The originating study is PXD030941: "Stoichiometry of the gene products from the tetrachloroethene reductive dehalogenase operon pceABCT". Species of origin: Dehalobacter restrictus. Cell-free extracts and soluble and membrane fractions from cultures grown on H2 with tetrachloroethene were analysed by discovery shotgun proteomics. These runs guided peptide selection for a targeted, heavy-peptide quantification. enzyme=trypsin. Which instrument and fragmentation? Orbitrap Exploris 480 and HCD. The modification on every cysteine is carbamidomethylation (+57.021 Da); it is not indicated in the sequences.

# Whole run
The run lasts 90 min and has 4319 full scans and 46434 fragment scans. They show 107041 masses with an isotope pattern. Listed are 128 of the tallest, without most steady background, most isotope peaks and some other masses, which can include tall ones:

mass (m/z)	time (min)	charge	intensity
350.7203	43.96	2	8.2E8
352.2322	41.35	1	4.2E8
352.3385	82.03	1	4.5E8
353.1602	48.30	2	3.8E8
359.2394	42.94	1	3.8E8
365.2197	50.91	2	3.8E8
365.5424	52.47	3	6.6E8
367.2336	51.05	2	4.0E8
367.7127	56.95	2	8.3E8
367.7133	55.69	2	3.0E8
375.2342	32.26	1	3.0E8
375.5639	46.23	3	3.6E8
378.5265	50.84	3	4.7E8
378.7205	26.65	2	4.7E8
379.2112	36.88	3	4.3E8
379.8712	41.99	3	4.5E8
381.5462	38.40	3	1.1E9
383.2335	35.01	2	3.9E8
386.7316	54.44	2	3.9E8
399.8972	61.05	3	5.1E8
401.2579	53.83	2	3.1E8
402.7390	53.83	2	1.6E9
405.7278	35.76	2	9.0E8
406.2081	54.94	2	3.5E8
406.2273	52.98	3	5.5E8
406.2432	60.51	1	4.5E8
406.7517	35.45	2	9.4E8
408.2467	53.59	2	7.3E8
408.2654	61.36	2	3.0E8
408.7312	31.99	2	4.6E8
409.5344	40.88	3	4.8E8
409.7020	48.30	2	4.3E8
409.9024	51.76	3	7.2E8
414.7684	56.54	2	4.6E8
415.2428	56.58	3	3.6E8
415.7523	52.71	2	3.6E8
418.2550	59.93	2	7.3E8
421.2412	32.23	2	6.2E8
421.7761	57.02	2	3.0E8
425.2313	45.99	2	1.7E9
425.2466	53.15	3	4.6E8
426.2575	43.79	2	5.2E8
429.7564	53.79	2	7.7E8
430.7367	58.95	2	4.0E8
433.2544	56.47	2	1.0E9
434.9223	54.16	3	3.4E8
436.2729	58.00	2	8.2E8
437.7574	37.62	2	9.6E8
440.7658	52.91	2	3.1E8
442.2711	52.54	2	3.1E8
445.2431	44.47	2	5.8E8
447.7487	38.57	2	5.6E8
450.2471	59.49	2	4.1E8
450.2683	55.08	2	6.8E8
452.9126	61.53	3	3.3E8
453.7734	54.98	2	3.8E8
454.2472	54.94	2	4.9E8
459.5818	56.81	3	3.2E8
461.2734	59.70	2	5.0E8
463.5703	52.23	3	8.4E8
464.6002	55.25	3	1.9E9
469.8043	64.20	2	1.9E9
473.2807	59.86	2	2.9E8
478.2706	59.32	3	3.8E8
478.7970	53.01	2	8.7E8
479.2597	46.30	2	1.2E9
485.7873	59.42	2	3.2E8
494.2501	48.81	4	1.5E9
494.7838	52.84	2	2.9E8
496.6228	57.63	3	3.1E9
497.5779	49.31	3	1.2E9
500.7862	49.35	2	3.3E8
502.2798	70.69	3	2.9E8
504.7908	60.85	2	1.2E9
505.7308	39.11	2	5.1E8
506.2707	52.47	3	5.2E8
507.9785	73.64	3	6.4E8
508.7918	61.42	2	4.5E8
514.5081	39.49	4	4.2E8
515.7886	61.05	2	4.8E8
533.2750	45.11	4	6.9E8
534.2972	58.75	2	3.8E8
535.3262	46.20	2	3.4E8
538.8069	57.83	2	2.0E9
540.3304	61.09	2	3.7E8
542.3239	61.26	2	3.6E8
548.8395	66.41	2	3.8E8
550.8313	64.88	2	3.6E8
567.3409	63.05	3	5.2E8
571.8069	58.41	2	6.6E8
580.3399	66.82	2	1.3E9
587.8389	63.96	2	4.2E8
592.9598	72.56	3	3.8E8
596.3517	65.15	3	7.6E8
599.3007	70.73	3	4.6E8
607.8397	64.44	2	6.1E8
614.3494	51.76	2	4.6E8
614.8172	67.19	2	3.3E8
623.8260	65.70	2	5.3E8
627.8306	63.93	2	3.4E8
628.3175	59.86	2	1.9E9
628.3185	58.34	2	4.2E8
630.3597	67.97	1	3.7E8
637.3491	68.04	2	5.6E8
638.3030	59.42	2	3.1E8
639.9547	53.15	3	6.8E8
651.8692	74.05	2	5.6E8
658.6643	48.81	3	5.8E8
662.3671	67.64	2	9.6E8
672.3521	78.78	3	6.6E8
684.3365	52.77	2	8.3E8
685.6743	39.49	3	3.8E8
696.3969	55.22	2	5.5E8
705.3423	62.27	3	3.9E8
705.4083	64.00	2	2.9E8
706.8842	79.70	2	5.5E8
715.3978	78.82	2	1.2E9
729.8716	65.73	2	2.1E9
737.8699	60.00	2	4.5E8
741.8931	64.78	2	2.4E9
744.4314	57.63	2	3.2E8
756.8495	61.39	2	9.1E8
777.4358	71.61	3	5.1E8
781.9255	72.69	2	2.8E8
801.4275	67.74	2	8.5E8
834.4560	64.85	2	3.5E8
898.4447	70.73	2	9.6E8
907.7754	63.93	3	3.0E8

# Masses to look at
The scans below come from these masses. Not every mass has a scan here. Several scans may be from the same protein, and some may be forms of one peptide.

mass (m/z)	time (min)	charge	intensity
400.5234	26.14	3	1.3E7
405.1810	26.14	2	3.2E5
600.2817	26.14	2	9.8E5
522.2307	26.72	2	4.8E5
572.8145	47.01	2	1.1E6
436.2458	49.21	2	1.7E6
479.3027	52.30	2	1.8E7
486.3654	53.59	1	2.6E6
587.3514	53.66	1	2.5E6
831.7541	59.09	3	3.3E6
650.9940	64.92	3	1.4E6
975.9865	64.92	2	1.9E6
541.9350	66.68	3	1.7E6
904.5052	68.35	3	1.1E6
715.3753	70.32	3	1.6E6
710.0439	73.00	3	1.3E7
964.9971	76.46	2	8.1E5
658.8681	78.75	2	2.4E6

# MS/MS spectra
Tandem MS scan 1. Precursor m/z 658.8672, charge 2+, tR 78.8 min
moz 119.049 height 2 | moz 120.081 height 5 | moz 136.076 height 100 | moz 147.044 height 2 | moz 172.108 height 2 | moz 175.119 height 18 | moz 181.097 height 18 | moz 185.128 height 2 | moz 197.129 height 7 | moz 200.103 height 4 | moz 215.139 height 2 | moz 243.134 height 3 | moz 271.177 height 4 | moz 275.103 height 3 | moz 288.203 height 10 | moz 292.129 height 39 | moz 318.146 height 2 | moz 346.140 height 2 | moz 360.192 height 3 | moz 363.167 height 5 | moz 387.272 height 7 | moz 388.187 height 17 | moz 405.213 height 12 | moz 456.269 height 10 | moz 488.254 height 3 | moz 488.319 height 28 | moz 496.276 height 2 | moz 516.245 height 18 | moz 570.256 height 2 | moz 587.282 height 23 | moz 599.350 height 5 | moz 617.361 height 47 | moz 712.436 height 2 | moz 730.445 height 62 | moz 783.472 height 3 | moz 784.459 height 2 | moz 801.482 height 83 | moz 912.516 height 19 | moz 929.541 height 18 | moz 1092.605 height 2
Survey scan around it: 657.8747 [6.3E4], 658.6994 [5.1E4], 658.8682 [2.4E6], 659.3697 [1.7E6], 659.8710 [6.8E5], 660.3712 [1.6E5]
Top candidate: [Gln->pyro-Glu]-QIYQALETVLR
Est. probability: 0.99
From: UDP-N-acetylglucosamine 2-epimerase (non-hydrolyzing) (GQ588_14350, A0A857DL98)
Peak identities: 136.076 = immonium Y | 801.482 = y7 | 730.445 = y6 | 617.361 = y5 | 292.129 = internal-YQ | 488.319 = y4 | 587.282 = b5 | 912.516 = y8-NH3 | 516.245 = b4 | 929.541 = y8 | 175.119 = y1 | 388.187 = b3 | 405.213 = internal-IYQ | 456.269 = y8-H2O++ | 288.203 = y2 | 387.272 = y3 | 197.129 = a2 | 363.167 = internal-YQA | 599.350 = y5-H2O | 200.103 = internal-QA | 271.177 = y2-NH3 | 360.192 = a3 | 783.472 = y7-H2O | 243.134 = internal-LE | 712.436 = y6-H2O | 1092.605 = y9 | 570.256 = b5-NH3 | 784.459 = y7-NH3 | 172.108 = internal-QA-CO | 215.139 = internal-LE-CO | 185.128 = internal-AL

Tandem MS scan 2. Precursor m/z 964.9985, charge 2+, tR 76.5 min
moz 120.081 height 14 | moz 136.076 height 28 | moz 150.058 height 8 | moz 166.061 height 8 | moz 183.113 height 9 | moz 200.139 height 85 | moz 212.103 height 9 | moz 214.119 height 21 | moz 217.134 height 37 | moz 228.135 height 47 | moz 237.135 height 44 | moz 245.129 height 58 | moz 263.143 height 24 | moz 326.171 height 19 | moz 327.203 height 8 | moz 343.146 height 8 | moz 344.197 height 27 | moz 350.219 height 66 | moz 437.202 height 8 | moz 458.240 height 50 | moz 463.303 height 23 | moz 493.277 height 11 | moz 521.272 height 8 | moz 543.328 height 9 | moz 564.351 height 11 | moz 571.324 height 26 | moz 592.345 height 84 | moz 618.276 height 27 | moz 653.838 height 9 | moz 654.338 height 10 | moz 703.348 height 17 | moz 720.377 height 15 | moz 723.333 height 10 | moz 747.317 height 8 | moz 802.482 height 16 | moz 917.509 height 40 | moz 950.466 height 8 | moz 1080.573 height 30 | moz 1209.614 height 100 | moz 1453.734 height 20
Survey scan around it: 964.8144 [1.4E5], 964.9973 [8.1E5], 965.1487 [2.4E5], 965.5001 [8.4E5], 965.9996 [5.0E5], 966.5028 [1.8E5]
Top candidate: VHLIEPLDYEPFVNLM
Est. probability: 0.99
From: UDP-N-acetylglucosamine 2-epimerase (non-hydrolyzing) (GQ588_14350, A0A857DL98)
Peak identities: 1209.614 = b10 | 200.139 = internal-NL-CO | 592.345 = b5 | 350.219 = b3 | 245.129 = internal-PF | 458.240 = y4-H2O | 228.135 = internal-NL | 237.135 = b2 | 917.509 = b8 | 217.134 = internal-PF-CO | 1080.573 = b9 | 136.076 = immonium Y | 344.197 = internal-PFV | 618.276 = internal-PLDYE | 571.324 = internal-PFVNL | 263.143 = y2 | 463.303 = b4 | 214.119 = internal-VN | 1453.734 = b12 | 326.171 = internal-PLD | 703.348 = y6-NH3 | 802.482 = b7 | 720.377 = y6 | 120.081 = immonium F | 564.351 = a5 | 493.277 = internal-HLIE | 654.338 = b11++ isotope | 653.838 = b11++ | 150.058 = y1 | 327.203 = internal-VNL

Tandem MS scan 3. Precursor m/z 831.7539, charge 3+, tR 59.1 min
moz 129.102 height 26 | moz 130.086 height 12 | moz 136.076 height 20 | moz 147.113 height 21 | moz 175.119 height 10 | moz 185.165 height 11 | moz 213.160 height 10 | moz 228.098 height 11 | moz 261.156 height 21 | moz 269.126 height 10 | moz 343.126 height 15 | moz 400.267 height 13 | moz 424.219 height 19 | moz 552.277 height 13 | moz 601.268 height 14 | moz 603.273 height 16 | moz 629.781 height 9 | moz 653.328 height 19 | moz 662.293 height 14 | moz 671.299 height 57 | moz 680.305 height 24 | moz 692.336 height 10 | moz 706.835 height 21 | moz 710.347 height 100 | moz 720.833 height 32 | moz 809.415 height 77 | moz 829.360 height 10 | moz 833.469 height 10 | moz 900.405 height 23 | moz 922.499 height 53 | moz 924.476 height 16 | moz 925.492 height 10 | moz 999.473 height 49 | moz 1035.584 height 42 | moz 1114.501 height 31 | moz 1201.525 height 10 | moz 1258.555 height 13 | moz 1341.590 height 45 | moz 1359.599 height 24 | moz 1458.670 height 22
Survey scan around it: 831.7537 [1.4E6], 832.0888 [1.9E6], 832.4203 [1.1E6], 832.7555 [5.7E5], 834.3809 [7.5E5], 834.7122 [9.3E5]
Top candidate: DTTERPEAVDSGTVLLVGTQYNK
Est. probability: 0.99
From: UDP-N-acetylglucosamine 2-epimerase (non-hydrolyzing) (GQ588_14350, A0A857DL98)
Peak identities: 710.347 = y6 | 809.415 = y7 | 671.299 = b13-H2O++ | 922.499 = y8 | 999.473 = b9 | 1341.590 = b13-H2O | 1035.584 = y9 | 720.833 = b14-H2O++ | 1114.501 = b10 | 129.102 = y1-H2O | 1359.599 = b13 | 680.305 = b13++ | 900.405 = b8 | 1458.670 = b14 | 261.156 = y2 | 147.113 = y1 | 136.076 = immonium Y | 653.328 = y5 | 424.219 = y3 | 603.273 = b5 | 601.268 = b11++ | 1258.555 = b12 | 552.277 = y4 | 130.086 = y1-NH3 | 185.165 = internal-VL-CO | 692.336 = y6-H2O | 213.160 = internal-VL | 1201.525 = b11 | 629.781 = b12++

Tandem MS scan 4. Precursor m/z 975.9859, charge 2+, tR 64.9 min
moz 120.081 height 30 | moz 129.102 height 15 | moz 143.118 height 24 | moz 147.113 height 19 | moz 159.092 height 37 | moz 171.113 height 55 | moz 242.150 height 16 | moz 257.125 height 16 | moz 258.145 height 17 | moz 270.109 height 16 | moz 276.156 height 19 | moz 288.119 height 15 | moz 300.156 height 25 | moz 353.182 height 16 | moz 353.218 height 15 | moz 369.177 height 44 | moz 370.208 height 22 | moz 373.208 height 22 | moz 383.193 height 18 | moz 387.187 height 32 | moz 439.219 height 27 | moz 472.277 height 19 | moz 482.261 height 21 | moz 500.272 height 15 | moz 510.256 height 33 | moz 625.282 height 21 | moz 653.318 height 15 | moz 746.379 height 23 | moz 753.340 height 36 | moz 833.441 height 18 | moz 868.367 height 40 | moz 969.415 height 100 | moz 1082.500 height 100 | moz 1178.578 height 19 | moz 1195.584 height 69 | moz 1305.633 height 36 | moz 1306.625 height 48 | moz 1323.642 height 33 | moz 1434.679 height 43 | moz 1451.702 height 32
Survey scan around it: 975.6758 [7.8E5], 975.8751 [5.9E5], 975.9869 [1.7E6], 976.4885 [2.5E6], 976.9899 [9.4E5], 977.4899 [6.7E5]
Top candidate: VAESIQQLLTDQDAYEK
Est. probability: 0.99
From: UDP-N-acetylglucosamine 2-epimerase (non-hydrolyzing) (GQ588_14350, A0A857DL98)
Peak identities: 1082.500 = y9 | 969.415 = y8 | 1195.584 = y10 | 171.113 = b2 | 1306.625 = y11-NH3 | 369.177 = b4-H2O | 1434.679 = y12-NH3 | 868.367 = y7 | 753.340 = y6 | 1305.633 = y11-H2O | 510.256 = y4 | 1323.642 = y11 | 387.187 = b4 | 1451.702 = y12 | 439.219 = y3 | 300.156 = b3 | 143.118 = a2 | 370.208 = internal-IQQ | 625.282 = y5 | 482.261 = b5-H2O | 147.113 = y1 | 472.277 = a5 | 276.156 = y2 | 258.145 = y2-H2O | 270.109 = internal-AES-H2O | 257.125 = internal-QQ | 242.150 = internal-IQ | 500.272 = b5 | 288.119 = internal-AES | 653.318 = y11-H2O++ | 129.102 = y1-H2O

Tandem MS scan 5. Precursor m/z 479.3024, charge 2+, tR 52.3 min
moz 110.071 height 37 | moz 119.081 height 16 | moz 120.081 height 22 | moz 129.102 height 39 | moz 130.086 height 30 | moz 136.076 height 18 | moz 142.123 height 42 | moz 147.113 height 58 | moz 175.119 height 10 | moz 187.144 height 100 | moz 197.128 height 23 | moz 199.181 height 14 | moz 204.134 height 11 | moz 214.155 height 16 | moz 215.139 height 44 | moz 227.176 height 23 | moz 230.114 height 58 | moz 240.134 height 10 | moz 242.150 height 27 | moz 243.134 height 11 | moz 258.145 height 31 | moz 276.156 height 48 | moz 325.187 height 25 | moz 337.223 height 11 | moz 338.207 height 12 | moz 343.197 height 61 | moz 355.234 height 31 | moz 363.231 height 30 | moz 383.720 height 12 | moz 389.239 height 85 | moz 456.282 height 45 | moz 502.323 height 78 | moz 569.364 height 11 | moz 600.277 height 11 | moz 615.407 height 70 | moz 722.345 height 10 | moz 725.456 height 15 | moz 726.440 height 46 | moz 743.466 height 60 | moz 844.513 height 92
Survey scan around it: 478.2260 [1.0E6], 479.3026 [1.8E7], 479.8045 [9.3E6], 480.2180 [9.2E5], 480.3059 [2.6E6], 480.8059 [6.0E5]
Top candidate: ITQIIIEK
Est. probability: 0.99
From: UDP-N-acetylglucosamine 2-epimerase (non-hydrolyzing) (GQ588_14350, A0A857DL98)
Peak identities: 187.144 = a2 | 844.513 = y7 | 389.239 = y3 | 502.323 = y4 | 615.407 = y5 | 343.197 = b3 | 743.466 = y6 | 230.114 = internal-TQ | 147.113 = y1 | 276.156 = y2 | 726.440 = y6-NH3 | 456.282 = b4 | 215.139 = b2 | 129.102 = y1-H2O | 258.145 = y2-H2O | 355.234 = internal-QII | 130.086 = y1-NH3 | 363.231 = y6-H2O++ | 242.150 = internal-QI | 325.187 = b3-H2O | 227.176 = internal-II | 197.128 = b2-H2O | 214.155 = internal-QI-CO | 725.456 = y6-H2O | 199.181 = internal-II-CO | 569.364 = b5 | 243.134 = internal-IE

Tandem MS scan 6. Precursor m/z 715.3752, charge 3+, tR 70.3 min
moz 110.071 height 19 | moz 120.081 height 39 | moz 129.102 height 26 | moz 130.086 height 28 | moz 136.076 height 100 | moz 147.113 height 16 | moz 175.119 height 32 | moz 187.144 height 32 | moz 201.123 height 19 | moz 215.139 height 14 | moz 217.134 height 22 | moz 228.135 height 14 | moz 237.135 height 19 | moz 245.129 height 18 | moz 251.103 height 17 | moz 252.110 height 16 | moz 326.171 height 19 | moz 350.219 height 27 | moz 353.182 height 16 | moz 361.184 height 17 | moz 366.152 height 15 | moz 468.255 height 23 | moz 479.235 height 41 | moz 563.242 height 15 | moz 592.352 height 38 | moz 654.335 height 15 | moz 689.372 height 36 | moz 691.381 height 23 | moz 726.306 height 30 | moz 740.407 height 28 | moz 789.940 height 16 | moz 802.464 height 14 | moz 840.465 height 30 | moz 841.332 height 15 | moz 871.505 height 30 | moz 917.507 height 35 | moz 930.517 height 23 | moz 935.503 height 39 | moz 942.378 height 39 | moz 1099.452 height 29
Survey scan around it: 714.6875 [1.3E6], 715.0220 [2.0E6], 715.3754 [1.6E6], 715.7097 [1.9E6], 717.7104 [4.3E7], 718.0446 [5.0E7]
Relative to scan 2, the neutral mass is about 215.12 Da heavier. The peaks in common include that scan's b2, b3, b5 and b8. Moved by the same mass: scan 2's y6 to 935.503 (y8 here).
Top candidate: VHLIEPLDYEPFVNLM[Oxidation]AK
Est. probability: 0.90
From: UDP-N-acetylglucosamine 2-epimerase (non-hydrolyzing) (GQ588_14350, A0A857DL98)
Peak identities: 136.076 = immonium Y | 120.081 = immonium F | 935.503 = y8 | 592.352 = b5 | 917.507 = b8 | 871.505 = y8-CH4SO | 130.086 = y1-NH3 | 350.219 = b3 | 129.102 = y1-H2O | 468.255 = y8++ | 691.381 = y6 | 217.134 = internal-PF-CO | 201.123 = y2-NH3 | 237.135 = b2 | 326.171 = internal-PLD | 110.071 = immonium H | 245.129 = internal-PF | 147.113 = y1 | 228.135 = internal-NL

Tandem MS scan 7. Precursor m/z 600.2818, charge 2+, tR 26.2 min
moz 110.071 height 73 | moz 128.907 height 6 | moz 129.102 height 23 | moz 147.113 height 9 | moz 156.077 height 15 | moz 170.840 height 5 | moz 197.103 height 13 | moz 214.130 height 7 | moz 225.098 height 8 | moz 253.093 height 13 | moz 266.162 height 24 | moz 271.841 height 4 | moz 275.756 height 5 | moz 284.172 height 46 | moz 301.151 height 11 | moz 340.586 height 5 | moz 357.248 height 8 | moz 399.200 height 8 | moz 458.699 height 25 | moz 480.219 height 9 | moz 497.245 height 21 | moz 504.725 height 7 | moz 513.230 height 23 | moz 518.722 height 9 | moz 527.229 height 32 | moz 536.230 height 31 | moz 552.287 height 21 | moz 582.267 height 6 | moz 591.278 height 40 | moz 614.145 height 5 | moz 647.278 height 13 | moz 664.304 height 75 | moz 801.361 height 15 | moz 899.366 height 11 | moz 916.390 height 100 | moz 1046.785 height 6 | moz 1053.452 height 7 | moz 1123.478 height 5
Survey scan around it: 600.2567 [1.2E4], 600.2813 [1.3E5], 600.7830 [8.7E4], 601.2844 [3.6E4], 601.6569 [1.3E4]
Top candidate: RFSASDHDHK
Est. probability: 0.90
From: UDP-N-acetylglucosamine 2-epimerase (non-hydrolyzing) (GQ588_14350, A0A857DL98)
Peak identities: 916.390 = b8 | 664.304 = b6 | 110.071 = immonium H | 284.172 = y2 | 591.278 = precursor-H2O++ | 527.229 = b9++ | 458.699 = b8++ | 266.162 = y2-H2O | 129.102 = y1-H2O | 513.230 = y9-H2O++ | 801.361 = b7 | 253.093 = internal-DH | 647.278 = b6-NH3 | 899.366 = b8-NH3 | 147.113 = y1 | 225.098 = internal-DH-CO | 399.200 = y3 | 1053.452 = b9

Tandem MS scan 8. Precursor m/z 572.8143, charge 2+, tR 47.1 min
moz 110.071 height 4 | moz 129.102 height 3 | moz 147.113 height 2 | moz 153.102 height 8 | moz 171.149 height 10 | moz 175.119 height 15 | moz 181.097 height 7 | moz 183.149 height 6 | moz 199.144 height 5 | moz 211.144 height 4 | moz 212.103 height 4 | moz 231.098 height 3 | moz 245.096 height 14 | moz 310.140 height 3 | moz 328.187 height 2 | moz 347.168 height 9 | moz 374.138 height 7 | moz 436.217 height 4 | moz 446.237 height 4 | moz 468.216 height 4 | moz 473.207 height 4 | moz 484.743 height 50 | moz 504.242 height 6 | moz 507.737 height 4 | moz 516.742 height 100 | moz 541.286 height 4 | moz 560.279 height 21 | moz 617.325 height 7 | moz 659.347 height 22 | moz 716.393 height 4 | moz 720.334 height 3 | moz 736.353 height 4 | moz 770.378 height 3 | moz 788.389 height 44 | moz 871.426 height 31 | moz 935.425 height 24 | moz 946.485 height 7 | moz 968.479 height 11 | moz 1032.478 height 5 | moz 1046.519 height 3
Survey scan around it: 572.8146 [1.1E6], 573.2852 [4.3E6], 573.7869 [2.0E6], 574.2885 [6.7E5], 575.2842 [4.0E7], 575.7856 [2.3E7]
Top candidate: VVTEVLGGNEK
Est. probability: 0.90
From: UDP-N-acetylglucosamine 2-epimerase (non-hydrolyzing) (GQ588_14350, A0A857DL98)
Peak identities: 171.149 = a2 | 946.485 = y9 | 617.325 = y6 | 504.242 = y5 | 199.144 = b2 | 716.393 = y7 | 129.102 = y1-H2O | 147.113 = y1
Probable co-eluting peptide: IPM[Oxidation]EVNVGDR [z=2] - 175.119 = y1 | 211.144 = b2 | 347.168 = y3 | 446.237 = y4 | 560.279 = y5 | 659.347 = y6 | 788.389 = y7 | 935.425 = y8 | 1032.478 = y9

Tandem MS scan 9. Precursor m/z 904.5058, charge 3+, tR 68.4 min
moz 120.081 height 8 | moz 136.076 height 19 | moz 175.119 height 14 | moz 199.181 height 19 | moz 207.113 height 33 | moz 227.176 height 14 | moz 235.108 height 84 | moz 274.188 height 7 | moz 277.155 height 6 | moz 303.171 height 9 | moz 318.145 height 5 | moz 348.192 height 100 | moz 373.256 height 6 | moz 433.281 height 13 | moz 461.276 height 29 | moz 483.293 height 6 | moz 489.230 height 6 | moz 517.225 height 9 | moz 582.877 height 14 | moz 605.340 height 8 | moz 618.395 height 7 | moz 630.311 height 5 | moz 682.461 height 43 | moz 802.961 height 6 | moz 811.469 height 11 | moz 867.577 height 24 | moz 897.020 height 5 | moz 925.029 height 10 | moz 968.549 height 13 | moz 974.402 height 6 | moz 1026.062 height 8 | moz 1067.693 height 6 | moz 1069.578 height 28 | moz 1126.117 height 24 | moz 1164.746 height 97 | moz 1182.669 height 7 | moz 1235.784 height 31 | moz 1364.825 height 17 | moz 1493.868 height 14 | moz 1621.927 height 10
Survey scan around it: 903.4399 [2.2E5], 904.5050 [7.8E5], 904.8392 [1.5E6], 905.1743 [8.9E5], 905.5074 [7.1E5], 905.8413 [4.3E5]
Top candidate: AYLILSDSGGIQEEAPSLGKPVLVVR
Est. probability: 0.99
From: UDP-N-acetylglucosamine 2-epimerase (non-hydrolyzing) (GQ588_14350, A0A857DL98)
Peak identities: 348.192 = b3 | 1164.746 = y11 | 235.108 = b2 | 682.461 = y6 | 207.113 = a2 | 1235.784 = y12 | 461.276 = b4 | 1069.578 = y21++ | 1126.117 = y22++ | 867.577 = y8 | 136.076 = immonium Y | 199.181 = internal-LI-CO | 1364.825 = y13 | 227.176 = internal-LI | 175.119 = y1 | 582.877 = y11++ | 1493.868 = y14 | 968.549 = y19++ | 433.281 = a4 | 811.469 = y15++ | 925.029 = y18++ | 1621.927 = y15 | 1026.062 = y20++ | 274.188 = y2 | 1182.669 = y23++ | 618.395 = y12++ | 802.961 = y15-NH3++ | 277.155 = internal-YL | 1067.693 = y10 | 373.256 = y3 | 483.293 = internal-PSLGK

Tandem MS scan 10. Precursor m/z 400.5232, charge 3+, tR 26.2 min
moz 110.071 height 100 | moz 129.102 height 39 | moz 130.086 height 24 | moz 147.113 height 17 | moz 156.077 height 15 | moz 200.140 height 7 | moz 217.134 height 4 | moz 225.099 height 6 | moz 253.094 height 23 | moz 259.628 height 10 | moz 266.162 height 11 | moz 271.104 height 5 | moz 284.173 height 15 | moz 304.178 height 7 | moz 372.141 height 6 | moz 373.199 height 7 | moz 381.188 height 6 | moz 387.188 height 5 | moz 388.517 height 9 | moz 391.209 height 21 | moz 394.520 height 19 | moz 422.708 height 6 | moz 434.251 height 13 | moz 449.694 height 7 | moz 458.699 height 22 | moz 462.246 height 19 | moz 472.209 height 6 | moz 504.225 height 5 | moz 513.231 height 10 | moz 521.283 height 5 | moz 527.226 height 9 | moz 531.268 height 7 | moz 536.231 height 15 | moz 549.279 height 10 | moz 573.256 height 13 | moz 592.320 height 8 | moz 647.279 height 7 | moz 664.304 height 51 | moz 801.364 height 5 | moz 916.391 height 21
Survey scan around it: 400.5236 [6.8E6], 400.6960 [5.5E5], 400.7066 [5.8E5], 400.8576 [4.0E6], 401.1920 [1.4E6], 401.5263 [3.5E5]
Same neutral mass as scan 7, in a different charge state and at about the same time. Recurring here: that scan's b6, b7, b8, b8++, b9++, y1 and y2.
Top candidate: RFSASDHDHK
Est. probability: 0.99
From: UDP-N-acetylglucosamine 2-epimerase (non-hydrolyzing) (GQ588_14350, A0A857DL98)
Peak identities: 110.071 = immonium H | 664.304 = b6 | 129.102 = y1-H2O | 130.086 = y1-NH3 | 253.094 = internal-DH | 458.699 = b8++ | 916.391 = b8 | 391.209 = b3 | 394.520 = precursor-H2O+++ | 462.246 = b4 | 147.113 = y1 | 284.173 = y2 | 434.251 = a4 | 266.162 = y2-H2O | 259.628 = y4-H2O++ | 513.231 = y9-H2O++ | 549.279 = b5 | 527.226 = b9++ | 304.178 = b2 | 373.199 = b3-H2O | 647.279 = b6-NH3 | 531.268 = b5-H2O | 449.694 = b8-H2O++ | 225.099 = internal-DH-CO | 381.188 = y3-H2O | 521.283 = a5 | 801.364 = b7

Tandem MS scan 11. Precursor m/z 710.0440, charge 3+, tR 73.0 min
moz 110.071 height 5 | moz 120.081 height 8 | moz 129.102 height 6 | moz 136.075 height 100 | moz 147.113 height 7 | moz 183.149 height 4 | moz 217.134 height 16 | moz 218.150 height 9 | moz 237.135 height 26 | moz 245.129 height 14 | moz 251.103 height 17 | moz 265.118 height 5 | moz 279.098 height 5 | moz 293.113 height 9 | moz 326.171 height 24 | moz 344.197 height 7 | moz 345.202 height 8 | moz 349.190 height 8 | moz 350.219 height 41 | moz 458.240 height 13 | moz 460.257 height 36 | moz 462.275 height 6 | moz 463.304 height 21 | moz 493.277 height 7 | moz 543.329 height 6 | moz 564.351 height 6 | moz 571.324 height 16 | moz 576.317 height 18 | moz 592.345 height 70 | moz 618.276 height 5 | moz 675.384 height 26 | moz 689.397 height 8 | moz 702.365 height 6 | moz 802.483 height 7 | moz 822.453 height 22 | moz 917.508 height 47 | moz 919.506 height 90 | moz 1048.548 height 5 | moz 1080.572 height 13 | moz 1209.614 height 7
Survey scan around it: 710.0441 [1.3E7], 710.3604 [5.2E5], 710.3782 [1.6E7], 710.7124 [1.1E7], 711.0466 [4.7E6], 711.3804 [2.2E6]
Compared with scan 6, this peptide measures about 15.99 Da lighter. Shared peaks include scan 6's b2, b3, b5, b8 and y1. Shifted by that mass, divided by the ion's charge: scan 6's y6 to 675.384, y8 to 919.506, y8++ to 460.257.
Top candidate: VHLIEPLDYEPFVNLMAK
Est. probability: 0.99
From: UDP-N-acetylglucosamine 2-epimerase (non-hydrolyzing) (GQ588_14350, A0A857DL98)
Peak identities: 136.075 = immonium Y | 919.506 = y8 | 592.345 = b5 | 917.508 = b8 | 350.219 = b3 | 460.257 = y8++ | 675.384 = y6 | 237.135 = b2 | 326.171 = internal-PLD | 822.453 = y7 | 463.304 = b4 | 576.317 = y5 | 251.103 = internal-DY-CO | 217.134 = internal-PF-CO | 571.324 = internal-PFVNL | 245.129 = internal-PF | 1080.572 = b9 | 458.240 = internal-PFVN | 293.113 = internal-YE | 218.150 = y2 | 689.397 = b6 | 120.081 = immonium F | 349.190 = y3 | 345.202 = b6++ | 493.277 = internal-HLIE | 1209.614 = b10 | 147.113 = y1 | 802.483 = b7 | 344.197 = internal-PFV | 564.351 = a5 | 462.275 = y4 | 702.365 = internal-PFVNLM | 129.102 = y1-H2O | 265.118 = internal-YE-CO | 618.276 = internal-PLDYE | 279.098 = internal-DY | 1048.548 = y9 | 110.071 = immonium H

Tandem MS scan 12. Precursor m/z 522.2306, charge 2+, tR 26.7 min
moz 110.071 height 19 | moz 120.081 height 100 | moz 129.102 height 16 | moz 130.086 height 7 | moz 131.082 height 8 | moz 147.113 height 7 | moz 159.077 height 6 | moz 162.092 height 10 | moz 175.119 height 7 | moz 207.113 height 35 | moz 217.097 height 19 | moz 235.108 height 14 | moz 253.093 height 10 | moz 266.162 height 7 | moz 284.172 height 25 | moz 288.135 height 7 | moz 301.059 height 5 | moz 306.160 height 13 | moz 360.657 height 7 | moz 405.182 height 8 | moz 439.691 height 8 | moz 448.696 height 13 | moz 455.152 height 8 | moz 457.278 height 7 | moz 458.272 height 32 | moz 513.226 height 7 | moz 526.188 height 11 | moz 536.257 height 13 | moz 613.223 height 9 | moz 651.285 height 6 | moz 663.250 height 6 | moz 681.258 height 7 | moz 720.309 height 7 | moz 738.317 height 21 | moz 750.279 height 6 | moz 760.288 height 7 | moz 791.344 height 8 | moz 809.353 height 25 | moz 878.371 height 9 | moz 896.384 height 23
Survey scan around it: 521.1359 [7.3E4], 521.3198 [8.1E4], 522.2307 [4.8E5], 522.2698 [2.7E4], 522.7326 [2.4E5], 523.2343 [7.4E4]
Relative to scan 10, the neutral mass is about 156.10 Da lighter. The peaks in common include scan 10's y1 and y2. Shifted by that mass: that scan's b3 to 235.108 (b2 here), b8 to 760.288 (b7 here).
Top candidate: FSASDHDHK
Est. probability: 0.99
From: UDP-N-acetylglucosamine 2-epimerase (non-hydrolyzing) (GQ588_14350, A0A857DL98)
Peak identities: 120.081 = immonium F | 207.113 = a2 | 284.172 = y2 | 809.353 = y7 | 896.384 = y8 | 738.317 = y6 | 217.097 = b2-H2O | 110.071 = immonium H | 129.102 = y1-H2O | 235.108 = b2 | 536.257 = y4 | 448.696 = y8++ | 253.093 = internal-DH | 878.371 = y8-H2O | 405.182 = y7++ | 439.691 = y8-H2O++ | 791.344 = y7-H2O | 131.082 = internal-SA-CO | 455.152 = internal-SDHD | 147.113 = y1 | 360.657 = y6-H2O++ | 130.086 = y1-NH3 | 288.135 = b3-H2O | 720.309 = y6-H2O | 760.288 = b7 | 266.162 = y2-H2O | 513.226 = precursor-H2O++ | 159.077 = internal-SA | 651.285 = y5

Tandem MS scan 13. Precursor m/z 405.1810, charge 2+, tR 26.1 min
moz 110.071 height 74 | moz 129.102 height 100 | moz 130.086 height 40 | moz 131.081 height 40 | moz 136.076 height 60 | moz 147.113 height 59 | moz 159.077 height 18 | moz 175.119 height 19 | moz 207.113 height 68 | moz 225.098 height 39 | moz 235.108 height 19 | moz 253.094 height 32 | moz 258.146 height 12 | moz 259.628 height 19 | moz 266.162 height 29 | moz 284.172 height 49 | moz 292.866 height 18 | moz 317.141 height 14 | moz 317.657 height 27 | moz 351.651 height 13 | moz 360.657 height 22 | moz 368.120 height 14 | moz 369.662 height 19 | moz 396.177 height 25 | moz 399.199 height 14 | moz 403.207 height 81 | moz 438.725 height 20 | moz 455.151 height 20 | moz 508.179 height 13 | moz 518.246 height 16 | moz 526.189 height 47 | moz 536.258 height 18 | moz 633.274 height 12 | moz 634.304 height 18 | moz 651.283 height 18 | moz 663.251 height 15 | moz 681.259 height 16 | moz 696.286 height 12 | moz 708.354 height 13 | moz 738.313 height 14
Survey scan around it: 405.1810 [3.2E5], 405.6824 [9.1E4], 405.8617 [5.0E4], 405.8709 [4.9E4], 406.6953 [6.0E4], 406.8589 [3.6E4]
Against scan 12, this peptide measures about 234.10 Da lighter. The peaks in common include scan 12's y1, y2, y4, y5 and y6. Moved by the same mass: that scan's b7 to 526.189 (b5 here).
Top candidate: ASDHDHK
Est. probability: 0.99
From: UDP-N-acetylglucosamine 2-epimerase (non-hydrolyzing) (GQ588_14350, A0A857DL98)
Peak identities: 129.102 = y1-H2O | 110.071 = immonium H | 147.113 = y1 | 284.172 = y2 | 526.189 = b5 | 130.086 = y1-NH3 | 131.081 = a2 | 225.098 = internal-DH-CO | 253.094 = internal-DH | 266.162 = y2-H2O | 396.177 = precursor-H2O++ | 360.657 = y6-H2O++ | 455.151 = internal-SDHD | 259.628 = y4-H2O++ | 369.662 = y6++ | 536.258 = y4 | 651.283 = y5 | 159.077 = b2 | 518.246 = y4-H2O | 663.251 = b6 | 738.313 = y6 | 317.141 = y5-H2O++ | 368.120 = internal-DHD | 399.199 = y3 | 508.179 = b5-H2O | 633.274 = y5-H2O

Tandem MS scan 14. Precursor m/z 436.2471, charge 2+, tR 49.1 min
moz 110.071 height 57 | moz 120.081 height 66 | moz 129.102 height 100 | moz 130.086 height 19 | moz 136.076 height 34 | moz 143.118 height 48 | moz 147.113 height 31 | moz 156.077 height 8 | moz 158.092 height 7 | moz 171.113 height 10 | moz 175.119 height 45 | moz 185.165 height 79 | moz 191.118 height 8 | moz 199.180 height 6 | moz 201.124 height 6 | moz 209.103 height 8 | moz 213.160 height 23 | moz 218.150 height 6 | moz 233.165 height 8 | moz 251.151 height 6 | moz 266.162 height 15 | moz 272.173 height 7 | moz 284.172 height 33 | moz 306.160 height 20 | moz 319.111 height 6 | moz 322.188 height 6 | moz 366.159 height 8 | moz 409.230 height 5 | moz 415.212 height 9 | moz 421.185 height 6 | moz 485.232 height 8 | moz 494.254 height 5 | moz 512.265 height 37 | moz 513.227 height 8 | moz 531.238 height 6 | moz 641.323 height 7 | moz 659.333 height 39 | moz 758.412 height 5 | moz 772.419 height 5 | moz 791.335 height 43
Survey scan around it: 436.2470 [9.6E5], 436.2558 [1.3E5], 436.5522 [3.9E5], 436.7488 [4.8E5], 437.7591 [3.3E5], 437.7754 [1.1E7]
Top candidate: VIFPMHK
Est. probability: 0.99
From: UDP-N-acetylglucosamine 2-epimerase (non-hydrolyzing) (GQ588_14350, A0A857DL98)
Peak identities: 129.102 = y1-H2O | 185.165 = a2 | 120.081 = immonium F | 110.071 = immonium H | 659.333 = y5 | 512.265 = y4 | 284.172 = y2 | 147.113 = y1 | 213.160 = b2 | 130.086 = y1-NH3 | 266.162 = y2-H2O | 415.212 = y3 | 513.227 = internal-FPMH | 366.159 = internal-PMH | 772.419 = y6 | 494.254 = y4-H2O

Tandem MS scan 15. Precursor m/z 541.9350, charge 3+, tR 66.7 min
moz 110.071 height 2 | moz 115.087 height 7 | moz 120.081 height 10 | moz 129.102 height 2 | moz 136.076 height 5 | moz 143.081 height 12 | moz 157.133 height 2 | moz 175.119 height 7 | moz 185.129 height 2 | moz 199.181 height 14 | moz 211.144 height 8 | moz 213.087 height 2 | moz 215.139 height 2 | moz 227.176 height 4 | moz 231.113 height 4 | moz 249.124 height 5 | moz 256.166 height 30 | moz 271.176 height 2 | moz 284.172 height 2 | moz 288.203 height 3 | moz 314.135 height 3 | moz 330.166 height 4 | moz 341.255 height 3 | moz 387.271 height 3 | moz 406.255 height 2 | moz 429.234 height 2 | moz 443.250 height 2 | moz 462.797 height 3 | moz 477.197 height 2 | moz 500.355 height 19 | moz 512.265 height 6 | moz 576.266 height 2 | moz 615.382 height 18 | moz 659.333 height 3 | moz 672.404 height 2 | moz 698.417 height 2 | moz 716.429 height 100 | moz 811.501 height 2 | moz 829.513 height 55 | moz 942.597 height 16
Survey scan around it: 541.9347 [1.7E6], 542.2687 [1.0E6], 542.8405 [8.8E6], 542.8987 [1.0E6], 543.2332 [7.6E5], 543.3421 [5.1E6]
Relative to scan 14, this peptide measures about 752.30 Da heavier. Recurring here: that scan's y2, y4 and y5.
Top candidate: EFPDTYVIFPMHK
Est. probability: 0.90
From: UDP-N-acetylglucosamine 2-epimerase (non-hydrolyzing) (GQ588_14350, A0A857DL98)
Peak identities: 120.081 = immonium F | 512.265 = y4 | 249.124 = a2 | 136.076 = immonium Y | 330.166 = y5++ | 659.333 = y5 | 284.172 = y2 | 129.102 = y1-H2O | 110.071 = immonium H
Probable co-eluting peptide: AALITDLVIR [z=2] - 143.081 = b2 | 175.119 = y1 | 256.166 = b3 | 288.203 = y2 | 387.271 = y3 | 500.355 = y4 | 615.382 = y5 | 716.429 = y6 | 829.513 = y7 | 942.597 = y8

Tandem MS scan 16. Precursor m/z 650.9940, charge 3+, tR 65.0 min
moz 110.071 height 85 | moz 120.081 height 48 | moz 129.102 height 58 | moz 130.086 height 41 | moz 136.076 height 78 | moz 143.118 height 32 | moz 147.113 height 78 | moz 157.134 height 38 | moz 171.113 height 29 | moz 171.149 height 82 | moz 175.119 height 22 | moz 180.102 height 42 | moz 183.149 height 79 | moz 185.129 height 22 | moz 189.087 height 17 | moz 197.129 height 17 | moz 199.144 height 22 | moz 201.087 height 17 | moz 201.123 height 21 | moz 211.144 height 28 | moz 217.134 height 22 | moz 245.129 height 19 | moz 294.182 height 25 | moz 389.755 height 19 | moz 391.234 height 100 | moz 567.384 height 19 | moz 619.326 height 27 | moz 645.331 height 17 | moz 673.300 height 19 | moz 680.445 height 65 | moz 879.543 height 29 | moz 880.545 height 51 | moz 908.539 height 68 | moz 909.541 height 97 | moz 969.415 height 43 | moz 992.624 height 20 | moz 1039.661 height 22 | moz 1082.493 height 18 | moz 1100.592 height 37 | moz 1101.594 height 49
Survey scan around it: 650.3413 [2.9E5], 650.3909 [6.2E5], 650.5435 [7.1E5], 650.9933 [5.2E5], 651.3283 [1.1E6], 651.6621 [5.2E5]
Same neutral mass as scan 4, in a different charge state and at about the same time. Shared peaks include that scan's b2, y1, y8 and y9.
Top candidate: VAESIQQLLTDQDAYEK
Est. probability: 0.90
From: UDP-N-acetylglucosamine 2-epimerase (non-hydrolyzing) (GQ588_14350, A0A857DL98)
Peak identities: 136.076 = immonium Y | 147.113 = y1 | 129.102 = y1-H2O | 969.415 = y8 | 130.086 = y1-NH3 | 143.118 = a2 | 171.113 = b2 | 1082.493 = y9

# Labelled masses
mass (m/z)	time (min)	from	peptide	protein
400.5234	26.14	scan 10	RFSASDHDHK	UDP-N-acetylglucosamine 2-epimerase (non-hydrolyzing) (A0A857DL98)
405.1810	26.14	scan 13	ASDHDHK	UDP-N-acetylglucosamine 2-epimerase (non-hydrolyzing) (A0A857DL98)
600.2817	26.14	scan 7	RFSASDHDHK	UDP-N-acetylglucosamine 2-epimerase (non-hydrolyzing) (A0A857DL98)
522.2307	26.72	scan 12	FSASDHDHK	UDP-N-acetylglucosamine 2-epimerase (non-hydrolyzing) (A0A857DL98)
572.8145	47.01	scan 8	VVTEVLGGNEK	UDP-N-acetylglucosamine 2-epimerase (non-hydrolyzing) (A0A857DL98)
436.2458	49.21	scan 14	VIFPMHK	UDP-N-acetylglucosamine 2-epimerase (non-hydrolyzing) (A0A857DL98)
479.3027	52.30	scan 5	ITQIIIEK	UDP-N-acetylglucosamine 2-epimerase (non-hydrolyzing) (A0A857DL98)
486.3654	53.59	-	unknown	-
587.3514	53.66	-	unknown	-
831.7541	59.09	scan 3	DTTERPEAVDSGTVLLVGTQYNK	UDP-N-acetylglucosamine 2-epimerase (non-hydrolyzing) (A0A857DL98)
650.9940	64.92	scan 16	VAESIQQLLTDQDAYEK	UDP-N-acetylglucosamine 2-epimerase (non-hydrolyzing) (A0A857DL98)
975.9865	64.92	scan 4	VAESIQQLLTDQDAYEK	UDP-N-acetylglucosamine 2-epimerase (non-hydrolyzing) (A0A857DL98)
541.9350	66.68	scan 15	EFPDTYVIFPMHK	UDP-N-acetylglucosamine 2-epimerase (non-hydrolyzing) (A0A857DL98)
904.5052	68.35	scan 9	AYLILSDSGGIQEEAPSLGKPVLVVR	UDP-N-acetylglucosamine 2-epimerase (non-hydrolyzing) (A0A857DL98)
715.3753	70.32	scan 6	VHLIEPLDYEPFVNLM[Oxidation]AK	UDP-N-acetylglucosamine 2-epimerase (non-hydrolyzing) (A0A857DL98)
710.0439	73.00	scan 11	VHLIEPLDYEPFVNLMAK	UDP-N-acetylglucosamine 2-epimerase (non-hydrolyzing) (A0A857DL98)
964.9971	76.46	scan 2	VHLIEPLDYEPFVNLM	UDP-N-acetylglucosamine 2-epimerase (non-hydrolyzing) (A0A857DL98)
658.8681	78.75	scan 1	[Gln->pyro-Glu]-QIYQALETVLR	UDP-N-acetylglucosamine 2-epimerase (non-hydrolyzing) (A0A857DL98)

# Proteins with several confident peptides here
- Scans 1, 2, 3, 4, 5, 6, 7, 8, 9, 10, 11, 12, 13, 14, 15 and 16: 13 peptides of UDP-N-acetylglucosamine 2-epimerase (non-hydrolyzing) (GQ588_14350, A0A857DL98). These scans cover residues 228-251, 258-352, 369-376 and 381-390 of its 395 residues.